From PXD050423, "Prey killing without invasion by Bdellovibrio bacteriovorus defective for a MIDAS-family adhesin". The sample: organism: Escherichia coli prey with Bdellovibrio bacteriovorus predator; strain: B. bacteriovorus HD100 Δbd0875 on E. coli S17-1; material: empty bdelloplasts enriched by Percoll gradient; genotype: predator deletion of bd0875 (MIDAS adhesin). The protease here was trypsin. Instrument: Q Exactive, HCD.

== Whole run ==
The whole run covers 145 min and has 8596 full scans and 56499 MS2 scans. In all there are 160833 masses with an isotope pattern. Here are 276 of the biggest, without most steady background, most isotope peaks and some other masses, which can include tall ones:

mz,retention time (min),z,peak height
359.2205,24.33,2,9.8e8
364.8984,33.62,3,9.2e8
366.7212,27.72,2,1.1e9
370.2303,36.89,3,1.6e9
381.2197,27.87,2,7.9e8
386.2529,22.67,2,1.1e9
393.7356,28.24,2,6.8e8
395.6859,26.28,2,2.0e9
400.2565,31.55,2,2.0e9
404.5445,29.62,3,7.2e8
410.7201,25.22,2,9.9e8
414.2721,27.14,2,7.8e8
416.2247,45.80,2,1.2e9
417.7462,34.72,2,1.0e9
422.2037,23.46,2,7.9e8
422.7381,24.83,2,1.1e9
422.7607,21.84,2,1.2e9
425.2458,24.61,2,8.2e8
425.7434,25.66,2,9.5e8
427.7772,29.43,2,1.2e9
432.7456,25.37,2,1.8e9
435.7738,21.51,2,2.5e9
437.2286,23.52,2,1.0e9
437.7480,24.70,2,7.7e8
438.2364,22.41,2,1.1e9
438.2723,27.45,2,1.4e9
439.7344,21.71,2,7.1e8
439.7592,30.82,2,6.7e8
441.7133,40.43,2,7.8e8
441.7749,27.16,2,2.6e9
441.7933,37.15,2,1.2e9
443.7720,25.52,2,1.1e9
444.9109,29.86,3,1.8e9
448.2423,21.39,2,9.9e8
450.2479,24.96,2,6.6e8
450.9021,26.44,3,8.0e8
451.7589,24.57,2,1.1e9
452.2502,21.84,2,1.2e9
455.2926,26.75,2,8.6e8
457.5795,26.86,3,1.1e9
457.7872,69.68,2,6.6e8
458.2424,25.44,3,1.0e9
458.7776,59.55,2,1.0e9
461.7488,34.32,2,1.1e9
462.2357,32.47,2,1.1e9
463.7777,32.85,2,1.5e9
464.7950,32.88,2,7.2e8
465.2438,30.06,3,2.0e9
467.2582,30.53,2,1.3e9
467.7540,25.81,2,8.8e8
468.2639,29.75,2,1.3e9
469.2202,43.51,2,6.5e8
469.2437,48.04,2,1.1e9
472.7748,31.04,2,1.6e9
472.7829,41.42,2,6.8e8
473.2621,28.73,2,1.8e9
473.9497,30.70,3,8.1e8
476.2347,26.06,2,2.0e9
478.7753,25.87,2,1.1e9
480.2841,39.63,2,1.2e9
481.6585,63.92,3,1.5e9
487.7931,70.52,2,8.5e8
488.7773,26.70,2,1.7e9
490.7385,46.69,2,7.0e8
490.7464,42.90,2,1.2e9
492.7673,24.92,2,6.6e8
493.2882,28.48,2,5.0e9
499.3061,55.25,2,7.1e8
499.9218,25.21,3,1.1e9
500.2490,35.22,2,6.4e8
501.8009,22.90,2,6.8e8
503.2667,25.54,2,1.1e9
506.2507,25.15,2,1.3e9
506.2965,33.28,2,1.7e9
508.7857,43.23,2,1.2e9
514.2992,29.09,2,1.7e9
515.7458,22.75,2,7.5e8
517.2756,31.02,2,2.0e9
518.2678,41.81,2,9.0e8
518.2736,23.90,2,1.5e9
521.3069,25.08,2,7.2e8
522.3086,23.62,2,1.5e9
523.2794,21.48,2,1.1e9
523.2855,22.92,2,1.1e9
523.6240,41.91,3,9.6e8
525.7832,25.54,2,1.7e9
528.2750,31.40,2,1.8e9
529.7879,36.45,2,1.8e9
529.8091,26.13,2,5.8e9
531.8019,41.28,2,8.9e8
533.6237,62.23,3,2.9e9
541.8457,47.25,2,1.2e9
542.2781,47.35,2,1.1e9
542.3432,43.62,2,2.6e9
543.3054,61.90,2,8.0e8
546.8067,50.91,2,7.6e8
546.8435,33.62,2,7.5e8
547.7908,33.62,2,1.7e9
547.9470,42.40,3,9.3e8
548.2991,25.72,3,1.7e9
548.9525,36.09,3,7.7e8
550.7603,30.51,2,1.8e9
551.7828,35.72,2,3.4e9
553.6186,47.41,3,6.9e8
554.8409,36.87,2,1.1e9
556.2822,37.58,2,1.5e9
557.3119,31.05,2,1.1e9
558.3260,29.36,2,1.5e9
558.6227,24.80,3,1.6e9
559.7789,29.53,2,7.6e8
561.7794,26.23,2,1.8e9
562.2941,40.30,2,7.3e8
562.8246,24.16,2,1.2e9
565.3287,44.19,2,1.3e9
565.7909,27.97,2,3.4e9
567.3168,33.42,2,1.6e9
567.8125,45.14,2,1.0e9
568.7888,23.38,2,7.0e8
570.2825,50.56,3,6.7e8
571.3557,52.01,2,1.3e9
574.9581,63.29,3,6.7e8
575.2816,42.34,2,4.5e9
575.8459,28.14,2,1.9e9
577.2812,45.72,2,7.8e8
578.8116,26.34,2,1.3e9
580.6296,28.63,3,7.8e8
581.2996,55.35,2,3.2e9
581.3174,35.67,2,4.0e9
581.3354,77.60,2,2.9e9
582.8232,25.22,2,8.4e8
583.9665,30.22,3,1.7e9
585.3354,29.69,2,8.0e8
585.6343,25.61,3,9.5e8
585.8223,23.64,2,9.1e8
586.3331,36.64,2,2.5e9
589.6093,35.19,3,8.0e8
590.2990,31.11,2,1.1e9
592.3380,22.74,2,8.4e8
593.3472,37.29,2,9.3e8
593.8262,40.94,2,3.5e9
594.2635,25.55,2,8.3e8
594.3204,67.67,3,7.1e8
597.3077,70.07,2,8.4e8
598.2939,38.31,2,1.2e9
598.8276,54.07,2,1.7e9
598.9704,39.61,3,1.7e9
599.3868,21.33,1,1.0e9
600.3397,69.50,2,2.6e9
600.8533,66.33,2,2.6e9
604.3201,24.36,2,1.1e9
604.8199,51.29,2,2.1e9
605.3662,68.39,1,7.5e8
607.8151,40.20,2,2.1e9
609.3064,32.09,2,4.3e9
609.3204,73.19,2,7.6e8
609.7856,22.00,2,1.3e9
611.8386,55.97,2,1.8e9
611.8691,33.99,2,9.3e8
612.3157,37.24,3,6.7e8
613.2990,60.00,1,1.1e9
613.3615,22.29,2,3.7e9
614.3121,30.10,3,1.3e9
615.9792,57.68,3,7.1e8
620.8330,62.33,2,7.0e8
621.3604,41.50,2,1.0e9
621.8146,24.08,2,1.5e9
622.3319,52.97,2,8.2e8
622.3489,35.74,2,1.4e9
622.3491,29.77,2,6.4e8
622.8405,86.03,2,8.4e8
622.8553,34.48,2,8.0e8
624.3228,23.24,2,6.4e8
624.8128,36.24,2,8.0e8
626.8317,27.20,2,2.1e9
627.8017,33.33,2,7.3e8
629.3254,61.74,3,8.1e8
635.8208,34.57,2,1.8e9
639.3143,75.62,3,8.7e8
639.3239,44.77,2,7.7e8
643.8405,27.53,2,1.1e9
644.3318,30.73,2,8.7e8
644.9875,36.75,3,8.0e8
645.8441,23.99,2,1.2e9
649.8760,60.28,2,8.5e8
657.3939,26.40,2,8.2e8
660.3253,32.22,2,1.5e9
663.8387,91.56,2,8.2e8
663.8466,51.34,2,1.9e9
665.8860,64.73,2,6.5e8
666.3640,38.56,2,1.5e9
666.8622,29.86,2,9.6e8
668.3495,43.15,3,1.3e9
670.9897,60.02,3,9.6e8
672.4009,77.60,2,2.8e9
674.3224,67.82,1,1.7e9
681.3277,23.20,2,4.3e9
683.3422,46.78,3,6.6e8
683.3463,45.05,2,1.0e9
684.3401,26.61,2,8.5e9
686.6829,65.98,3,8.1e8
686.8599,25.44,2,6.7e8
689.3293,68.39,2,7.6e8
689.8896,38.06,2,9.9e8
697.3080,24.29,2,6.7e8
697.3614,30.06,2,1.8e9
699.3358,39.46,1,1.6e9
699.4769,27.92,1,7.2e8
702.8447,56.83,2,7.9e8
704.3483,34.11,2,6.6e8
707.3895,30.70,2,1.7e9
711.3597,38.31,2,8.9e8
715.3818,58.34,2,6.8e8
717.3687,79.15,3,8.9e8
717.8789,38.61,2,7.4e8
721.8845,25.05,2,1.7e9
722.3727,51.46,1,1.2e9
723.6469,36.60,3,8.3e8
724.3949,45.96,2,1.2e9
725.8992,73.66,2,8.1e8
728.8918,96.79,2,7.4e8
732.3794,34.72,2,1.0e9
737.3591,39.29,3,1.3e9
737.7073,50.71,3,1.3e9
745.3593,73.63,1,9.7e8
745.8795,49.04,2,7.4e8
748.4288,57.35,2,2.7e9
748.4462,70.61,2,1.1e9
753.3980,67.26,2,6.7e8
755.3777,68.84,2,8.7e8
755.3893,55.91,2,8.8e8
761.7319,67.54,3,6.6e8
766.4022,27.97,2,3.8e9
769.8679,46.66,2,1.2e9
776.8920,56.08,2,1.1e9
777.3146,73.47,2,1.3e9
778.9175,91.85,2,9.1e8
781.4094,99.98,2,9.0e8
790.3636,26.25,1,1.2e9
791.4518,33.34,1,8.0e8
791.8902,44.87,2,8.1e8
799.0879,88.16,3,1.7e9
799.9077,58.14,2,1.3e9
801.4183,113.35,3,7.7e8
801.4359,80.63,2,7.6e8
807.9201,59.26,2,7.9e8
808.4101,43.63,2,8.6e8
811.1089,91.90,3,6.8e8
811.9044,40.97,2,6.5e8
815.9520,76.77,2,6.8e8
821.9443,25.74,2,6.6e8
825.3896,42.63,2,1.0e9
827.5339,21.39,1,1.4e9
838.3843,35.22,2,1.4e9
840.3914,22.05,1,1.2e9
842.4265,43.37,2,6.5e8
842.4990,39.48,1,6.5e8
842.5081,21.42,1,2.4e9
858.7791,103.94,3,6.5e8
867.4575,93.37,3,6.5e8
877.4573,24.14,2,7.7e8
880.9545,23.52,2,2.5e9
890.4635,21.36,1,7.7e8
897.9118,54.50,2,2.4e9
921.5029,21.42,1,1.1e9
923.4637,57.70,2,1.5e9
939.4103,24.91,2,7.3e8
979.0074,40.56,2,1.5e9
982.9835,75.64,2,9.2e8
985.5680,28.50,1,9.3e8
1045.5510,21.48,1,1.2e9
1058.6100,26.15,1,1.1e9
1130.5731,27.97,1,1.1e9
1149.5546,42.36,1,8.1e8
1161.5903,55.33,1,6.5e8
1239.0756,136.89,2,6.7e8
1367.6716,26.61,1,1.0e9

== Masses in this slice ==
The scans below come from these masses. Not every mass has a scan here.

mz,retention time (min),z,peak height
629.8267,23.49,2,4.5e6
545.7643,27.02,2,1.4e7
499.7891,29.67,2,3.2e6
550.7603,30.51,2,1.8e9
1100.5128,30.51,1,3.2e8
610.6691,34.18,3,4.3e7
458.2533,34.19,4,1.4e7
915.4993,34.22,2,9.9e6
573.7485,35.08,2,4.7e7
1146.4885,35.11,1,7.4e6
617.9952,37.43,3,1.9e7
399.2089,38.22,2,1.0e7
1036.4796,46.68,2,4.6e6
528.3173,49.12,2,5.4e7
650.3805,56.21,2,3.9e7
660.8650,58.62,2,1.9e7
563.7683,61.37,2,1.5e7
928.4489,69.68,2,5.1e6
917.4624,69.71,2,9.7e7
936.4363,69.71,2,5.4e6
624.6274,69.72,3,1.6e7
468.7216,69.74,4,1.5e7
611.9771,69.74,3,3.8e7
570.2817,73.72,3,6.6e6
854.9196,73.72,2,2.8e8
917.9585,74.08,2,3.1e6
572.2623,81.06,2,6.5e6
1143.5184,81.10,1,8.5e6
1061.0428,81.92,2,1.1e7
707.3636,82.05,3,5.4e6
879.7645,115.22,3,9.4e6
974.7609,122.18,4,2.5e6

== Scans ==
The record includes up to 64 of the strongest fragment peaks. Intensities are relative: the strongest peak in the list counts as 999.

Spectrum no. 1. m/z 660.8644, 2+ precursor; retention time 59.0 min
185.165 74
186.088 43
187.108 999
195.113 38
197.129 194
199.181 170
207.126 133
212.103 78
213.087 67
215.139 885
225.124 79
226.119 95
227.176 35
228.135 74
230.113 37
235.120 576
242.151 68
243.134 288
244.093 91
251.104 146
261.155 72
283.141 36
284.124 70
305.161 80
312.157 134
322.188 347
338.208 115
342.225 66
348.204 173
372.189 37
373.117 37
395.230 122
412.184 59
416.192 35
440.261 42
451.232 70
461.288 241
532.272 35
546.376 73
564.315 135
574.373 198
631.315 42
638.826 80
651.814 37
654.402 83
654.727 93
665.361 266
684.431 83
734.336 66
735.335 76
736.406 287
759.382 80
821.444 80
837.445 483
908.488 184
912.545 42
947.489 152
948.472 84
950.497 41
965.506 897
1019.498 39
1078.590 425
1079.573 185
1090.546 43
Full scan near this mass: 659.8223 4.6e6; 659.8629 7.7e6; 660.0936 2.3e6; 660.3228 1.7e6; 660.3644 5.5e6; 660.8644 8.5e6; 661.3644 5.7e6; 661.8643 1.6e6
Leading candidate: EILGATATLEFR
Match probability: 0.99
Labelled peaks:
- 322.188: y2
- 451.232: y3
- 564.315: y4
- 665.361: y5
- 736.406: y6
- 837.445: y7
- 908.488: y8
- 965.506: y9
- 1078.590: y10
- 243.134: b2
- 305.161: y2-NH3
- 947.489: y9-H2O
- 948.472: y9-NH3
- 225.124: b2-H2O
- 338.208: b3-H2O
- 395.230: b4-H2O
- 215.139: a2
- 199.181: int(IL-CO)
- 212.103: int(GAT-H2O)
- 227.176: int(IL)
- 230.113: int(GAT)
- 242.151: int(LGA)

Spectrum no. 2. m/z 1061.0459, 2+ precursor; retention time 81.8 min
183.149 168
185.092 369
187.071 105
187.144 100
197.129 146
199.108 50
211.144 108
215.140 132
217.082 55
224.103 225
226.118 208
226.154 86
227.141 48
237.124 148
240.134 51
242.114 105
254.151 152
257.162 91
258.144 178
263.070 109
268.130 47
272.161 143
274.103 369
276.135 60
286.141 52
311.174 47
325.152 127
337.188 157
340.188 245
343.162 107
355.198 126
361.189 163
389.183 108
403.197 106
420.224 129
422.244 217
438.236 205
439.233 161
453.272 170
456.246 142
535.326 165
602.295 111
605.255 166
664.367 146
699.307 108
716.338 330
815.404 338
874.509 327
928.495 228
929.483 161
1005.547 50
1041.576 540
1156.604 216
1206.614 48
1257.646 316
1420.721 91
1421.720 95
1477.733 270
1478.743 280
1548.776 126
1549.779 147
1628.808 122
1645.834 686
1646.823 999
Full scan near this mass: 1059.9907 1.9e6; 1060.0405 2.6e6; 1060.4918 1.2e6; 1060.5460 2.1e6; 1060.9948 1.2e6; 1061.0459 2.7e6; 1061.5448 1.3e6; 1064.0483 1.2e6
Leading candidate: LGTTTPAGYTDLLVNYTYR isolated at M+2
Match probability: 0.99
Labelled peaks:
- 439.233: y3
- 602.295: y4
- 716.338: y5
- 815.404: y6
- 928.495: y7
- 1041.576: y8
- 1156.604: y9
- 1257.646: y10
- 1420.721: y11
- 1477.733: y12
- 1548.776: y13
- 1645.834: y14
- 272.161: b3
- 699.307: y5-NH3
- 1628.808: y14-NH3
- 254.151: b3-H2O
- 355.198: b4-H2O
- 456.246: b5-H2O
- 226.118: int(PAG)
- 389.183: int(PAGY)
- 605.255: int(PAGYTD)
- 1421.720: y11 iso1
- 1478.743: y12 iso1
- 1549.779: y13 iso1
- 1646.823: y14 iso1

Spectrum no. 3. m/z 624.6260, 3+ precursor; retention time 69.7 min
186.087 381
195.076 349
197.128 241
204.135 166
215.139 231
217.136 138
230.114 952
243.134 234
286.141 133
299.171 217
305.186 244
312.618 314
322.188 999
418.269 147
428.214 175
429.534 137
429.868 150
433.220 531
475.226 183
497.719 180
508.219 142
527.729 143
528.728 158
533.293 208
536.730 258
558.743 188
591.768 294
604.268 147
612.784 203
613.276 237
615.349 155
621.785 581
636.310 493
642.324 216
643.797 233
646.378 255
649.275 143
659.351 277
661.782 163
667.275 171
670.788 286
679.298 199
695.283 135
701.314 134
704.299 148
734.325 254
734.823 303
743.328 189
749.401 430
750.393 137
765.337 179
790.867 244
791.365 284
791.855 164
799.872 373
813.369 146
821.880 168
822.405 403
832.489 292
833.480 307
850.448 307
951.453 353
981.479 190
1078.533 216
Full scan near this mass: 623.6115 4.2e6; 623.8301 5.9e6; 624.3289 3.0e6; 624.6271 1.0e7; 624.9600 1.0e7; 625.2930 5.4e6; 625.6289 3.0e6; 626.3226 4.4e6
Leading candidate: TQLQDAVPMTLGQEFR and a calcium ion in place of two protons (+37.947 Da), position not fixed by the fragments
Match probability: 0.90
Labelled peaks:
- 322.188: y2
- 636.310: y5
- 749.401: y6
- 850.448: y7
- 981.479: y8
- 1078.533: y9
- 701.314: y12(2+)
- 765.337: y13(2+)
- 821.880: y14(2+)
- 230.114: b2
- 433.220: y3-H2O
- 813.369: y14-NH3(2+)
- 299.171: int(LGQ)
- 428.214: int(LGQE)

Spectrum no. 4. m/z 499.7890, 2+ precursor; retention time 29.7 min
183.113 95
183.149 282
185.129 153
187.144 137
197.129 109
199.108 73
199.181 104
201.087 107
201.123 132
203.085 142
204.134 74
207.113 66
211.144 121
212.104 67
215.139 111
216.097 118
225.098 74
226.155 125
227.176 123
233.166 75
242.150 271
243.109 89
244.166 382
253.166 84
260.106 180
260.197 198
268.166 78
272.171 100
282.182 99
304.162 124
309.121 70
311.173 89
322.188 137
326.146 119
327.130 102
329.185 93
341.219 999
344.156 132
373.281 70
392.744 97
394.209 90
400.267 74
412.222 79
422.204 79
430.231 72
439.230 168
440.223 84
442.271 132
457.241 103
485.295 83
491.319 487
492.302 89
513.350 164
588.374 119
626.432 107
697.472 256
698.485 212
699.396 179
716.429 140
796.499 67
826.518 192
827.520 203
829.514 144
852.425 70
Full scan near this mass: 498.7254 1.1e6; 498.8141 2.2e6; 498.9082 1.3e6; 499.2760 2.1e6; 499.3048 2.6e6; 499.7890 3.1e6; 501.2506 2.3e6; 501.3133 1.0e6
Leading candidate: MAGIALTPPK
Match probability: 0.98
Labelled peaks:
- 244.166: y2
- 341.219: y3
- 442.271: y4
- 796.499: y8
- 203.085: b2
- 260.106: b3
- 226.155: y2-H2O
- 242.150: int(AGI)

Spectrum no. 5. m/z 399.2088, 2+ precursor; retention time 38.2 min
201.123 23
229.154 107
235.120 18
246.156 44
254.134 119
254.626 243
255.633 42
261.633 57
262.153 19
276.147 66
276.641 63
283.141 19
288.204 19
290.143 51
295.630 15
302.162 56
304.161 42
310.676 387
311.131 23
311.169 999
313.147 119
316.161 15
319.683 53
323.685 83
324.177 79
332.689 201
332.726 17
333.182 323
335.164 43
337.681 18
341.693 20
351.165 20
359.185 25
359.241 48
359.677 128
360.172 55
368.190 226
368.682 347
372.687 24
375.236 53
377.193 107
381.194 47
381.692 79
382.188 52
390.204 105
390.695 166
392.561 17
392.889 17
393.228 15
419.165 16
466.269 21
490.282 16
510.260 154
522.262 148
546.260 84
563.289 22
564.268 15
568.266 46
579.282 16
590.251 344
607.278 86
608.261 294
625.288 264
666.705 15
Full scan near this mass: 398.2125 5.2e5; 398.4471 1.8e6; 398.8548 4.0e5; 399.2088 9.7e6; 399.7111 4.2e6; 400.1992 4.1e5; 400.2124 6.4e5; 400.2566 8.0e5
Leading candidate: no reliable match

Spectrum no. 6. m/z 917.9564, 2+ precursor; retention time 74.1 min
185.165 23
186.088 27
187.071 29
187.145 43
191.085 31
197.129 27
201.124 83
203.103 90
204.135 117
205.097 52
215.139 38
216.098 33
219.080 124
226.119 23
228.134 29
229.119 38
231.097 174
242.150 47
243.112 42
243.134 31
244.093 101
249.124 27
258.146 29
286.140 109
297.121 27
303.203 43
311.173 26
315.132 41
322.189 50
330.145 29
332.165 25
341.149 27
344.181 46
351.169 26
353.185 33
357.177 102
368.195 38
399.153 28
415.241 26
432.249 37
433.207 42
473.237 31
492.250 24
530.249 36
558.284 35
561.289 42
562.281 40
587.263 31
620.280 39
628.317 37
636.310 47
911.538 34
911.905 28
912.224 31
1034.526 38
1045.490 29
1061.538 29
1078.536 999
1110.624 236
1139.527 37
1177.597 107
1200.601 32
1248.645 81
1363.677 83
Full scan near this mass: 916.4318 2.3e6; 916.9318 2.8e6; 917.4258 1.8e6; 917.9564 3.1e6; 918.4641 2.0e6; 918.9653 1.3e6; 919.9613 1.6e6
Compared with scan 3, the neutral mass is about 36.96 Da lighter. Recurring here: that scan's y2, y5 and y9.
Leading candidate: TQ(deam)LQDAVPMTLGQEFR
Match probability: 0.98
Labelled peaks:
- 322.189: y2
- 636.310: y5
- 1078.536: y9
- 1177.597: y10
- 1248.645: y11
- 1363.677: y12
- 231.097: b2
- 344.181: b3
- 587.263: b5
- 203.103: a2
- 186.088: int(GQ)
- 187.071: int(DA)
- 187.145: int(TL-CO)
- 197.129: int(VP)
- 215.139: int(TL)
- 216.098: int(QD-CO)
- 242.150: int(LQ)
- 243.134: int(Q(deam)L)
- 244.093: int(QD)
- 286.140: int(DAV)
- 315.132: int(QDA)
- 357.177: int(LQD)
- 628.317: int(PMTLGQ)

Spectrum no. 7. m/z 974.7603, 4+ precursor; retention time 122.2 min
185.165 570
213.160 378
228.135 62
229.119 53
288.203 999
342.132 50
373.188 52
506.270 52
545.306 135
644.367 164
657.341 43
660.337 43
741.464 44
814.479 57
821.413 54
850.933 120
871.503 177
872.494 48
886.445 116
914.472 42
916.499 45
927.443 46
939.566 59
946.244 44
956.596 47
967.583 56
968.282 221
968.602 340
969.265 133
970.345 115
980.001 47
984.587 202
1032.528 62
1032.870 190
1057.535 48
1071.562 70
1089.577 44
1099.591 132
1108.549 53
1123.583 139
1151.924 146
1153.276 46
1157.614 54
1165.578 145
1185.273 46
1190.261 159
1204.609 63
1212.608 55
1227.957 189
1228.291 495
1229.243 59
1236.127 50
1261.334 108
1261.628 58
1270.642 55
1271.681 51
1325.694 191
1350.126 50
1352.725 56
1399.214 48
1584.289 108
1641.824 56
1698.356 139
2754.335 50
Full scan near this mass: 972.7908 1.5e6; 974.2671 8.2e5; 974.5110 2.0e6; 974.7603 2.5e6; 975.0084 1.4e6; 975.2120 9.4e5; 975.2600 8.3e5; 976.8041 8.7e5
Leading candidate: unknown

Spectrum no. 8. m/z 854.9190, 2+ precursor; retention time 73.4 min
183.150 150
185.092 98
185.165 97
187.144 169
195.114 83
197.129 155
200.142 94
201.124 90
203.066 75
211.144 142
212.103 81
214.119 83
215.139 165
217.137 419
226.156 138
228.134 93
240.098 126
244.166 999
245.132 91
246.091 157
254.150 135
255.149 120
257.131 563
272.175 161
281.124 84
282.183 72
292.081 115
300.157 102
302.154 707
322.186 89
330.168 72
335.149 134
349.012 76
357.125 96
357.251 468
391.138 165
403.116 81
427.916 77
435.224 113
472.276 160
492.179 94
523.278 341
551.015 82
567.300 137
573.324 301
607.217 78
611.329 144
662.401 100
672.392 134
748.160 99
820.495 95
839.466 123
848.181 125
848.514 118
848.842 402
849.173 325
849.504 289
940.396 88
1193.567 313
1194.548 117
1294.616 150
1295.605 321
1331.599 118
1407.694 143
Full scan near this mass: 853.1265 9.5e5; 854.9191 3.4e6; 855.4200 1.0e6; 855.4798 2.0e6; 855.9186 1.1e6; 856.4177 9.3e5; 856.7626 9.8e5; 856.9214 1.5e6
Leading candidate: GLMITTEC(cam)MVTDLPK
Match probability: 0.99
Labelled peaks:
- 244.166: y2
- 357.251: y3
- 472.276: y4
- 573.324: y5
- 672.392: y6
- 1193.567: y10
- 1294.616: y11
- 1407.694: y12
- 302.154: b3
- 226.156: y2-H2O
- 330.168: int(TDL)
- 492.179: int(TTEC(cam))

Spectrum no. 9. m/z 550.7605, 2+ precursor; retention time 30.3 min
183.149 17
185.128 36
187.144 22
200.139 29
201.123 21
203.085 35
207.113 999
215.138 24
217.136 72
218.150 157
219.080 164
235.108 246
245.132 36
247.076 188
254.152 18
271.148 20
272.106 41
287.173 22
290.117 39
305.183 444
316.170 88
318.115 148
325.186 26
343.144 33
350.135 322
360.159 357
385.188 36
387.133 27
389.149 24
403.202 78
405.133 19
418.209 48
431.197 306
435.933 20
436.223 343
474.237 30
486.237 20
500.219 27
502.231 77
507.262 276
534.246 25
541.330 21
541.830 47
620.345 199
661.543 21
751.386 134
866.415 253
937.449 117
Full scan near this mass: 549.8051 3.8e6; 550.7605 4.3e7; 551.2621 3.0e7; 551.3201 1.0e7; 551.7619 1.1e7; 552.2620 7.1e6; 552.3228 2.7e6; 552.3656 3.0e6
Leading candidate: YADMLAMSAK
Match probability: 0.99
Labelled peaks:
- 218.150: y2
- 305.183: y3
- 436.223: y4
- 507.262: y5
- 620.345: y6
- 751.386: y7
- 866.415: y8
- 937.449: y9
- 235.108: b2
- 350.135: b3
- 200.139: y2-H2O
- 201.123: y2-NH3
- 287.173: y3-H2O
- 418.209: y4-H2O
- 207.113: a2
- 185.128: int(LA)
- 203.085: int(AM)
- 217.136: int(ML-CO)
- 219.080: int(MS)
- 245.132: int(ML)
- 247.076: int(DM)
- 272.106: int(AMS-H2O)
- 290.117: int(AMS)
- 316.170: int(MLA)
- 318.115: int(ADM)
- 360.159: int(DML)
- 403.202: int(LAMS)
- 431.197: int(ADML)

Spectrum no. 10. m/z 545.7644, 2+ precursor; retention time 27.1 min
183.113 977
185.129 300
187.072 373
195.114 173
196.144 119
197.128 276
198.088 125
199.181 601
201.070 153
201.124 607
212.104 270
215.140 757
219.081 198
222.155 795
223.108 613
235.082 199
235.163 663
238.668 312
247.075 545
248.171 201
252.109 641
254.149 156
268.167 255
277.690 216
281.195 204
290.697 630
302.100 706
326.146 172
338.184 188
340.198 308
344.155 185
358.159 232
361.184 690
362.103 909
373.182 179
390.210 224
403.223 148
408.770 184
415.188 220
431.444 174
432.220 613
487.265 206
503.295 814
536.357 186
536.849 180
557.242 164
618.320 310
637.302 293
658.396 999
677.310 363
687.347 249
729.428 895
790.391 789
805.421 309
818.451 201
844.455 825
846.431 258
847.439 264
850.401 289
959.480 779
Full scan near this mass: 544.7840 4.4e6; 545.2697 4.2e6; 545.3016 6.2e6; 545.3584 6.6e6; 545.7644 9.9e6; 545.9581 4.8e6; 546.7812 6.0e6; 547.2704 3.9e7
Leading candidate: MDDALLAGER
Match probability: 0.99
Labelled peaks:
- 361.184: y3
- 432.220: y4
- 658.396: y6
- 729.428: y7
- 844.455: y8
- 959.480: y9
- 247.075: b2
- 362.103: b3
- 344.155: y3-NH3
- 219.081: a2
- 302.100: int(DDA)

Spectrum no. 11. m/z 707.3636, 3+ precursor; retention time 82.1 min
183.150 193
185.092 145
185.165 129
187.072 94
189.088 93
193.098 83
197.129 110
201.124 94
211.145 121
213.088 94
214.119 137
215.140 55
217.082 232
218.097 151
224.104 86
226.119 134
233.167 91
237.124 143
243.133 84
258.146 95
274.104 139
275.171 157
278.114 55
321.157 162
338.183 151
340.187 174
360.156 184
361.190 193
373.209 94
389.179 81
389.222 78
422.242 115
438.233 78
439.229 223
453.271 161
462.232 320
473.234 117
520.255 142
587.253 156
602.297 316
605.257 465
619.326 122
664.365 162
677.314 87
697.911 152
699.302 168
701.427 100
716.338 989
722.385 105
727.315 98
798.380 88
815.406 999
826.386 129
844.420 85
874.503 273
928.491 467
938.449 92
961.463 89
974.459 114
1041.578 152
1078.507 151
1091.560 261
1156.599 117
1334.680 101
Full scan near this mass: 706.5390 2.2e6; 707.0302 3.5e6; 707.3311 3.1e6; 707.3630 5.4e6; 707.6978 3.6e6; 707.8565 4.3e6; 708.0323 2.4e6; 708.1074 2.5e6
Leading candidate: LGTTTPAGYTDLLVNYTYR isolated at M+1
Match probability: 0.98
Labelled peaks:
- 338.183: y2
- 439.229: y3
- 602.297: y4
- 716.338: y5
- 815.406: y6
- 928.491: y7
- 1041.578: y8
- 1156.599: y9
- 373.209: b4
- 1078.507: b11
- 321.157: y2-NH3
- 798.380: y6-NH3
- 844.420: b9-H2O
- 226.119: int(PAG)
- 605.257: int(PAGYTD)

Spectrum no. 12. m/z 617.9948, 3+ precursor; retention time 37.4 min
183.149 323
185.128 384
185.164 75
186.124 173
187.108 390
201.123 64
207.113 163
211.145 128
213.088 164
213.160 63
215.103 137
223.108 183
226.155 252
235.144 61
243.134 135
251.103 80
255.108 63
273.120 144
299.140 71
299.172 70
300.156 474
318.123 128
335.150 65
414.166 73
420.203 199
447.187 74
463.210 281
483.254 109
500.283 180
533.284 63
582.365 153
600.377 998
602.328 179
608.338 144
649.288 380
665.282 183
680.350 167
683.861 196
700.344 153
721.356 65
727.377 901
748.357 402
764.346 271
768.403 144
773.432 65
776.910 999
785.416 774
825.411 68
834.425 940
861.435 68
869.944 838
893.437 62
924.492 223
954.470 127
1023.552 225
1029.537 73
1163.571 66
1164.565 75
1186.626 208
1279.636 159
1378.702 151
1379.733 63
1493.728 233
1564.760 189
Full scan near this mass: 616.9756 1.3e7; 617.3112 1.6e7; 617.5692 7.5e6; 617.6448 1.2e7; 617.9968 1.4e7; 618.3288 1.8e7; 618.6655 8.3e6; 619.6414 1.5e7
Leading candidate: IADVSYYVRPSTPLDR
Match probability: 0.99
Labelled peaks:
- 500.283: y4
- 785.416: y7
- 602.328: y10(2+)
- 683.861: y11(2+)
- 727.377: y12(2+)
- 776.910: y13(2+)
- 834.425: y14(2+)
- 869.944: y15(2+)
- 185.128: b2
- 300.156: b3
- 273.120: y2-NH3
- 483.254: y4-NH3
- 924.492: y8-NH3
- 1023.552: y9-NH3
- 1186.626: y10-NH3
- 861.435: y15-NH3(2+)
- 893.437: b8-H2O
- 183.149: int(PL-CO)
- 187.108: int(VS)
- 211.145: int(PL)
- 215.103: int(DV)
- 223.108: int(SY-CO)
- 251.103: int(SY)
- 414.166: int(SYY)

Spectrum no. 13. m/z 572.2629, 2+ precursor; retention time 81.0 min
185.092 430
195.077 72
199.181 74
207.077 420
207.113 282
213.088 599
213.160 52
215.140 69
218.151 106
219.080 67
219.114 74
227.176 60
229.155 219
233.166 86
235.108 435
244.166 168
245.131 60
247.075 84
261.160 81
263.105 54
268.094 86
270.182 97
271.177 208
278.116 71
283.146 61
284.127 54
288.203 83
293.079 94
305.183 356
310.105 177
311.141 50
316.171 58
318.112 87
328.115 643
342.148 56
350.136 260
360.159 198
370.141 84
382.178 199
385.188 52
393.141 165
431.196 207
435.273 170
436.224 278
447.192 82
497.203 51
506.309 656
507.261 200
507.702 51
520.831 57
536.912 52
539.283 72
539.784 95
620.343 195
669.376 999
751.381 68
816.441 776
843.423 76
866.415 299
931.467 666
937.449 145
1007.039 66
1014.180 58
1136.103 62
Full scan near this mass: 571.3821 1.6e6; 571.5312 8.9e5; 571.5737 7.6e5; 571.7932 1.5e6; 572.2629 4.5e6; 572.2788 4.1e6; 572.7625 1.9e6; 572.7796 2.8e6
Against scan 9, the neutral mass is about 43.00 Da heavier. Shared peaks include that scan's y2, y3, y4, y5, y6, y7, y8 and y9. Shifted by that mass: scan 9's b2 to 278.116, b3 to 393.141.
Leading candidate: (carb)-YADMLAMSAK
Match probability: 0.85
Competing matches: none of these (confidence 0.15)
Labelled peaks:
- 218.151: y2
- 305.183: y3
- 436.224: y4
- 507.261: y5
- 620.343: y6
- 751.381: y7
- 866.415: y8
- 937.449: y9
- 207.077: b1
- 278.116: b2
- 393.141: b3
- 245.131: y5-H2O(2+)

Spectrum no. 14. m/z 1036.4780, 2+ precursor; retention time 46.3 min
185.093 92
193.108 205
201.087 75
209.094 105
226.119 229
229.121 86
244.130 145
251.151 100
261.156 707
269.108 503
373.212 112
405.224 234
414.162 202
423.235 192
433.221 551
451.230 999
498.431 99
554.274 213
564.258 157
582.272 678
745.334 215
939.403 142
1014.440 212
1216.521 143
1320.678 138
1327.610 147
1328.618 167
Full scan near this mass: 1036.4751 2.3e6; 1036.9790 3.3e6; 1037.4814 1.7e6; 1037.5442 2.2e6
Leading candidate: EAIHMYGPDYGFDTTINK
Match probability: 0.90
Labelled peaks:
- 261.156: y2
- 1327.610: y12
- 201.087: b2
- 451.230: b4
- 582.272: b5
- 745.334: b6
- 1014.440: b9
- 244.130: y2-NH3
- 433.221: b4-H2O
- 564.258: b5-H2O
- 423.235: a4
- 554.274: a5
- 251.151: int(IH)
- 269.108: int(HM)
- 1328.618: y12 iso1

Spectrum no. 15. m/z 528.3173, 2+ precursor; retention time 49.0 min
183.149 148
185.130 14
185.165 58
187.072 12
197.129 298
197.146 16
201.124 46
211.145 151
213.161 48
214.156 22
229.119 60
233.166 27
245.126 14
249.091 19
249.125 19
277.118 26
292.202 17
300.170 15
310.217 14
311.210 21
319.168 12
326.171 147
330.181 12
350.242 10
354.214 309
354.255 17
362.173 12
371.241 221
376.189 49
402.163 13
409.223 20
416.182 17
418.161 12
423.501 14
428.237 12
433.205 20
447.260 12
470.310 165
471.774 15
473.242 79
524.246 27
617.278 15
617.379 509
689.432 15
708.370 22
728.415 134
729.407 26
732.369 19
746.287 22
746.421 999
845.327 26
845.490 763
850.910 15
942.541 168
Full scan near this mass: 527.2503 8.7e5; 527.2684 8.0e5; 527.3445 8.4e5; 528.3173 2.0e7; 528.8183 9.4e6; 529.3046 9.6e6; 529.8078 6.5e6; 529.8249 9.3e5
Leading candidate: LPVEFVPVR
Match probability: 0.99
Labelled peaks:
- 371.241: y3
- 470.310: y4
- 617.379: y5
- 746.421: y6
- 845.490: y7
- 942.541: y8
- 471.774: y8(2+)
- 211.145: b2
- 310.217: b3
- 354.214: y3-NH3
- 728.415: y6-H2O
- 292.202: b3-H2O
- 183.149: a2
- 197.129: int(PV)
- 201.124: int(VE-CO)
- 229.119: int(VE)
- 249.125: int(EF-CO)
- 277.118: int(EF)
- 326.171: int(PVE)
- 376.189: int(VEF)
- 473.242: int(PVEF)

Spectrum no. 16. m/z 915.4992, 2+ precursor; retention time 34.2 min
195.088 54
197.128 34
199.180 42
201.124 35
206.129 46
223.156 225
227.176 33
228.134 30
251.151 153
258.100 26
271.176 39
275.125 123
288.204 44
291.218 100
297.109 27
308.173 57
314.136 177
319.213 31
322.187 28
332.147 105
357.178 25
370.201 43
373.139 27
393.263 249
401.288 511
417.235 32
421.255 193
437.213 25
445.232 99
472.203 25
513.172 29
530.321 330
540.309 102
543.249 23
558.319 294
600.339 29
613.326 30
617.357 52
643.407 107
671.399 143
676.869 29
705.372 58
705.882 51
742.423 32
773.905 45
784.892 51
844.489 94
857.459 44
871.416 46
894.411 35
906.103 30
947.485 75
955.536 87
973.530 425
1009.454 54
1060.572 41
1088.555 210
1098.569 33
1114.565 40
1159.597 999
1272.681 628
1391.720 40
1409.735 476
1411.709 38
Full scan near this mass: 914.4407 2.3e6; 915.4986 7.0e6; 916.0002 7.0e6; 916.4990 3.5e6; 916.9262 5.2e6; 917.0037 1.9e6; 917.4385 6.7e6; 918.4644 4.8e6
Leading candidate: LIGHHIADEQVTDILR
Match probability: 0.99
Labelled peaks:
- 288.204: y2
- 401.288: y3
- 617.357: y5
- 844.489: y7
- 973.530: y8
- 1088.555: y9
- 1159.597: y10
- 1272.681: y11
- 1409.735: y12
- 705.372: y12(2+)
- 773.905: y13(2+)
- 227.176: b2
- 421.255: b4
- 558.319: b5
- 671.399: b6
- 742.423: b7
- 857.459: b8
- 1114.565: b10
- 271.176: y2-NH3
- 600.339: y5-NH3
- 955.536: y8-H2O
- 1391.720: y12-H2O
- 540.309: b5-H2O
- 1411.709: b13-H2O
- 199.180: a2
- 393.263: a4
- 530.321: a5
- 643.407: a6
- 195.088: int(GH)
- 201.124: int(VT)
- 223.156: int(HI-CO)
- 228.134: int(QV)
- 251.151: int(HI)
- 275.125: int(HH)
- 308.173: int(IGH)
- 322.187: int(HIA)
- 332.147: int(GHH)
- 357.178: int(EQV)
- 437.213: int(HIAD)
- 445.232: int(IGHH)
- 472.203: int(DEQV)

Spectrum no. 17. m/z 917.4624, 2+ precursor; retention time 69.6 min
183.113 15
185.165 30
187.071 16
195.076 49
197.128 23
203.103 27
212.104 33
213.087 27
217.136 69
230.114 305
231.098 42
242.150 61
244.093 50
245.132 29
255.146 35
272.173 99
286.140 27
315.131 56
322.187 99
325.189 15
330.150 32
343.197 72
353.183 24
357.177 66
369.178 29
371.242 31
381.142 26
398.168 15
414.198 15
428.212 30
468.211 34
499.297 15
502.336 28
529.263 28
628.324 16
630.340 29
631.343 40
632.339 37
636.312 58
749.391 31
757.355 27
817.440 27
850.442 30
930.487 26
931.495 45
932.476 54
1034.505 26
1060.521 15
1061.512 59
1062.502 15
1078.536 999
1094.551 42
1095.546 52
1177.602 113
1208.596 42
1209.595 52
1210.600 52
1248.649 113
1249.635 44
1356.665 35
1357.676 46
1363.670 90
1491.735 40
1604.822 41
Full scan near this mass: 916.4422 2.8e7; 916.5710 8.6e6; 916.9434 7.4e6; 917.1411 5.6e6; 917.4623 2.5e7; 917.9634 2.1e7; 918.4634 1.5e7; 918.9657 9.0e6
Against scan 6, the neutral mass is about 0.99 Da lighter. Shared peaks include that scan's y2, y5, y9, y10, y11 and y12. Shifted by that mass: scan 6's b2 to 230.114, b3 to 343.197.
Leading candidate: TQLQDAVPMTLGQEFR
Match probability: 0.99
Labelled peaks:
- 322.187: y2
- 636.312: y5
- 749.391: y6
- 850.442: y7
- 1078.536: y9
- 1177.602: y10
- 1248.649: y11
- 1363.670: y12
- 1491.735: y13
- 1604.822: y14
- 230.114: b2
- 343.197: b3
- 1060.521: y9-H2O
- 1061.512: y9-NH3
- 212.104: b2-H2O
- 213.087: b2-NH3
- 325.189: b3-H2O
- 187.071: int(DA)
- 197.128: int(VP)
- 242.150: int(QL)
- 244.093: int(QD)
- 286.140: int(DAV)
- 315.131: int(QDA)
- 330.150: int(PMT)
- 357.177: int(LQD)
- 414.198: int(QDAV)
- 428.212: int(LQDA)

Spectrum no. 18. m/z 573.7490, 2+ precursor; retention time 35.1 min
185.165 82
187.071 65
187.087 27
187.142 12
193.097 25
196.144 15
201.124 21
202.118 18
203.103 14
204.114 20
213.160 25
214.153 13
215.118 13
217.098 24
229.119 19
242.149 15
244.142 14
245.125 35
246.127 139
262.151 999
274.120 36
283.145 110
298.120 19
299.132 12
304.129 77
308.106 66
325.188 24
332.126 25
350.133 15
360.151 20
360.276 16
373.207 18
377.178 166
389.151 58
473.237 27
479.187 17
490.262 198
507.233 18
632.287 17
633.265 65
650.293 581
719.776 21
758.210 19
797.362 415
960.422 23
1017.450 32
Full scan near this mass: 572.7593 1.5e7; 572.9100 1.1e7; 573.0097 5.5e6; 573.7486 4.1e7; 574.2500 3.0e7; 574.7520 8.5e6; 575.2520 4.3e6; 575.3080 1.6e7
Leading candidate: EGYFC(cam)LDSR
Match probability: 0.99
Labelled peaks:
- 262.151: y2
- 377.178: y3
- 490.262: y4
- 650.293: y5
- 797.362: y6
- 960.422: y7
- 1017.450: y8
- 187.071: b2
- 350.133: b3
- 244.142: y2-H2O
- 245.125: y2-NH3
- 360.151: y3-NH3
- 473.237: y4-NH3
- 632.287: y5-H2O
- 633.265: y5-NH3
- 332.126: b3-H2O
- 479.187: b4-H2O
- 201.124: int(LD-CO)
- 229.119: int(LD)
- 246.127: int(C(cam)L-CO)
- 274.120: int(C(cam)L)
- 308.106: int(FC(cam))
- 389.151: int(C(cam)LD)

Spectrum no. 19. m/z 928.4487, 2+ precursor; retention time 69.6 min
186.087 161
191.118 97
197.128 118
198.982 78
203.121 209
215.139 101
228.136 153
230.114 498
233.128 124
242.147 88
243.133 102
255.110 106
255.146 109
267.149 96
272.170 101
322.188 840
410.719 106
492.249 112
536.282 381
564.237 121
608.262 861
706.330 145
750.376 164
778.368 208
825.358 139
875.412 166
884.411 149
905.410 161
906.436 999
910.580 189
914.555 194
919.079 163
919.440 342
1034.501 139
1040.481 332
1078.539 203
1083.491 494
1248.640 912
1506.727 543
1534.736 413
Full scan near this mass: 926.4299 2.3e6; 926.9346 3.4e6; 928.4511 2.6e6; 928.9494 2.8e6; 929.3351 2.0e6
Leading candidate: unidentified

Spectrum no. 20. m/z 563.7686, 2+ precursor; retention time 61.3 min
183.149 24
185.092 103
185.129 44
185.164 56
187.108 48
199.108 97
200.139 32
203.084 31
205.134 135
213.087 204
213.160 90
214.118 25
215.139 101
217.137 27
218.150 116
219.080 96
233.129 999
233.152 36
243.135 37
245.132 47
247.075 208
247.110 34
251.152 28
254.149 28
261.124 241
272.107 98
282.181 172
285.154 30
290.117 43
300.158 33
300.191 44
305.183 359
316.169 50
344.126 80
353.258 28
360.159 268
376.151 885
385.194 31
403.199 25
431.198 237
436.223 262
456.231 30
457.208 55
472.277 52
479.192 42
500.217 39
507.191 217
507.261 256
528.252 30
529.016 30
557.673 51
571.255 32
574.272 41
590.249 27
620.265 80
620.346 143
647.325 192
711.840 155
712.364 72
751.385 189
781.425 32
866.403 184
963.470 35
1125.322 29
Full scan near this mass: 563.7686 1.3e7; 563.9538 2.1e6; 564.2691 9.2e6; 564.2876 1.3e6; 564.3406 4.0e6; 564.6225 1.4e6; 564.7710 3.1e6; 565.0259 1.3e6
Relative to scan 9, this peptide measures about 26.02 Da heavier. The peaks in common include scan 9's y2, y3, y4, y5, y6 and y7. Moved by the same mass: scan 9's b2 to 261.124, b3 to 376.151.
Leading candidate: (+26)-YADMLAMSAK
Match probability: 0.85
Competing matches: none of these (confidence 0.15)
Labelled peaks:
- 218.150: y2
- 305.183: y3
- 436.223: y4
- 507.261: y5
- 620.346: y6
- 751.385: y7
- 261.124: b2
- 376.151: b3
- 507.191: b4
- 200.139: y2-H2O
- 245.132: y5-H2O(2+)
- 233.129: a2
- 185.129: int(LA)
- 203.084: int(AM)
- 219.080: int(MS)
- 247.075: int(DM)
- 272.107: int(AMS-H2O)
- 290.117: int(AMS)
- 316.169: int(MLA)
- 360.159: int(DML)
- 403.199: int(LAMS)
- 431.198: int(ADML)

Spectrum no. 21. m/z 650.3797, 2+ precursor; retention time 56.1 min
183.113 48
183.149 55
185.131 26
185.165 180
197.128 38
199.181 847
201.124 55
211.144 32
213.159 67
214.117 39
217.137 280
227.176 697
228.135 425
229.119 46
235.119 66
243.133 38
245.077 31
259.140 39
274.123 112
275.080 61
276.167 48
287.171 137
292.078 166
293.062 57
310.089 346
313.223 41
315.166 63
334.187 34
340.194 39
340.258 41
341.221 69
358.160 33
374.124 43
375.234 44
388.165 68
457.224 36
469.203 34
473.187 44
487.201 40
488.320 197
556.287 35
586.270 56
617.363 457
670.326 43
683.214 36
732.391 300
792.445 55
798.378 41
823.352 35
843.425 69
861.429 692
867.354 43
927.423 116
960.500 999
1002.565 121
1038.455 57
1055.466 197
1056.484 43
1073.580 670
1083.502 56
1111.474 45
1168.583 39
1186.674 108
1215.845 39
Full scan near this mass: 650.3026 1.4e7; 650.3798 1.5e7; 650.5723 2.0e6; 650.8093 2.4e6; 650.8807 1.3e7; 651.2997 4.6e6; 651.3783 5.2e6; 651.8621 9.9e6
Leading candidate: ILIVEDELVTR
Match probability: 0.99
Labelled peaks:
- 276.167: y2
- 375.234: y3
- 488.320: y4
- 617.363: y5
- 732.391: y6
- 861.429: y7
- 960.500: y8
- 1073.580: y9
- 1186.674: y10
- 227.176: b2
- 340.258: b3
- 259.140: y2-NH3
- 843.425: y7-H2O
- 199.181: a2
- 183.113: int(VT-H2O)
- 185.165: int(IV-CO)
- 201.124: int(VT)
- 213.159: int(IV)
- 229.119: int(VE)
- 243.133: int(EL)
- 245.077: int(ED)
- 358.160: int(DEL)
- 473.187: int(VEDE)
- 487.201: int(EDEL)

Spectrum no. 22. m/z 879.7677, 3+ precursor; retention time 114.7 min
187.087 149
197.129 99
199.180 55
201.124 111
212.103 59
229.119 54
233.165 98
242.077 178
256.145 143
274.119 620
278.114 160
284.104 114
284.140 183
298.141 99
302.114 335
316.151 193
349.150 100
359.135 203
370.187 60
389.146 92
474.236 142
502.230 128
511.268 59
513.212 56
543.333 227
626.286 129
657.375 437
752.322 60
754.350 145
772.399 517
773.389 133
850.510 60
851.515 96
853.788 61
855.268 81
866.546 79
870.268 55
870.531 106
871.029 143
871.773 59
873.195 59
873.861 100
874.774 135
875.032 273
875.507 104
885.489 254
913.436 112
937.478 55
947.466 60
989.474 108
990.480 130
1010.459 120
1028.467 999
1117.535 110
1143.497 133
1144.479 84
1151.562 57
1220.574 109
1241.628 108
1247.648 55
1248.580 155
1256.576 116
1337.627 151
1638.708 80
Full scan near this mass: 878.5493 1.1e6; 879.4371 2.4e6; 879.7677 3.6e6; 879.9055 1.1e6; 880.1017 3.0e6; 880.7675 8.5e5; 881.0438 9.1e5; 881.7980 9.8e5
Leading candidate: DWGYQLAREEFGGELIDGGPWLK isolated at M+1
Match probability: 0.90
Labelled peaks:
- 543.333: y4
- 657.375: y6
- 772.399: y7
- 885.489: y8
- 1241.628: y12
- 937.478: y17(2+)
- 302.114: b2
- 359.135: b3
- 990.480: b8
- 1248.580: b10
- 1638.708: b14
- 284.104: b2-H2O
- 1010.459: b18-NH3(2+)
- 274.119: a2
- 1220.574: a10
- 212.103: int(GGP)
- 349.150: int(GYQ)

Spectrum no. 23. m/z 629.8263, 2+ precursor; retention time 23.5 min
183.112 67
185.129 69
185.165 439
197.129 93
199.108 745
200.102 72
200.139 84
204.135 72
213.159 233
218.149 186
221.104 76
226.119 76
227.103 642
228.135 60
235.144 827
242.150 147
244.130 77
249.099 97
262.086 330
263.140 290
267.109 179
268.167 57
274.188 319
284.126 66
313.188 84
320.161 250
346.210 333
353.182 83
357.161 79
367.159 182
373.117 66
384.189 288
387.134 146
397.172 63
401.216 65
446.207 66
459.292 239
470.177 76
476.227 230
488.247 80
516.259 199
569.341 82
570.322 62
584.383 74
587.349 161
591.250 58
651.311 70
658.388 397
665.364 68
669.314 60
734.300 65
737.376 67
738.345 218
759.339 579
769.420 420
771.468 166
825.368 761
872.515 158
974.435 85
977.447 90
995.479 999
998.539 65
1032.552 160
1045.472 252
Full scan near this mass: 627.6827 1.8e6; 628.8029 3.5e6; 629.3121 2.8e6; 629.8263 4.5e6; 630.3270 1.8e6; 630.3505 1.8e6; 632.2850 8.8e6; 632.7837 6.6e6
Leading candidate: PEC(cam)TLAQLGAAK
Match probability: 0.99
Labelled peaks:
- 218.149: y2
- 346.210: y4
- 459.292: y5
- 587.349: y6
- 658.388: y7
- 771.468: y8
- 872.515: y9
- 1032.552: y10
- 227.103: b2
- 387.134: b3
- 200.139: y2-H2O
- 570.322: y6-NH3
- 470.177: b4-H2O
- 199.108: a2
- 200.102: int(GAA)
- 242.150: int(LGA)
- 313.188: int(LAQ)
- 446.207: int(C(cam)TLA)

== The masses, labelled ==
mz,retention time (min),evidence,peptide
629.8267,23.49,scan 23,PEC(cam)TLAQLGAAK
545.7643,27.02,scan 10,MDDALLAGER
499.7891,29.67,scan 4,MAGIALTPPK
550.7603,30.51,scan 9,YADMLAMSAK
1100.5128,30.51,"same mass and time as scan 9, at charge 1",YADMLAMSAK
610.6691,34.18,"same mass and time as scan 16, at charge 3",LIGHHIADEQVTDILR
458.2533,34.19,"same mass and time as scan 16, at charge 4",LIGHHIADEQVTDILR
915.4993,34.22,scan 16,LIGHHIADEQVTDILR
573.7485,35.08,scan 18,EGYFC(cam)LDSR
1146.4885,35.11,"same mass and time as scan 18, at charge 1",EGYFC(cam)LDSR
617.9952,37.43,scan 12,IADVSYYVRPSTPLDR
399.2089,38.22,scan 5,unassigned
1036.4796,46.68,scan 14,EAIHMYGPDYGFDTTINK
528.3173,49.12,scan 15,LPVEFVPVR
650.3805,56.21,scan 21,ILIVEDELVTR
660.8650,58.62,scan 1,EILGATATLEFR
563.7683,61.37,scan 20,(+26)-YADMLAMSAK
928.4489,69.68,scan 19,unassigned
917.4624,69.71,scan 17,TQLQDAVPMTLGQEFR
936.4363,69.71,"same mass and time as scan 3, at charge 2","TQLQDAVPMTLGQEFR plus a calcium ion in place of two protons (+37.947 Da), site not determined"
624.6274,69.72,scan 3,TQLQDAVPMTLGQEFR + a calcium ion in place of two protons (+37.947 Da) (site open)
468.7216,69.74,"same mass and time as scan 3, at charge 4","TQLQDAVPMTLGQEFR, carrying a calcium ion in place of two protons (+37.947 Da) at an undetermined site"
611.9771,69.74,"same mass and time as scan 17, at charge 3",TQLQDAVPMTLGQEFR
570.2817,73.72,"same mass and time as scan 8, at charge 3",GLMITTEC(cam)MVTDLPK
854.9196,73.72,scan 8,GLMITTEC(cam)MVTDLPK
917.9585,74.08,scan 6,TQ(deam)LQDAVPMTLGQEFR
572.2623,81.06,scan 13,(carb)-YADMLAMSAK
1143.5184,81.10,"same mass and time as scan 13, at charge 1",(carb)-YADMLAMSAK
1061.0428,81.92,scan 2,LGTTTPAGYTDLLVNYTYR isolated at M+2
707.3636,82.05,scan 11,LGTTTPAGYTDLLVNYTYR isolated at M+1
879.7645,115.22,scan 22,DWGYQLAREEFGGELIDGGPWLK isolated at M+1
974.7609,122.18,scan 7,unassigned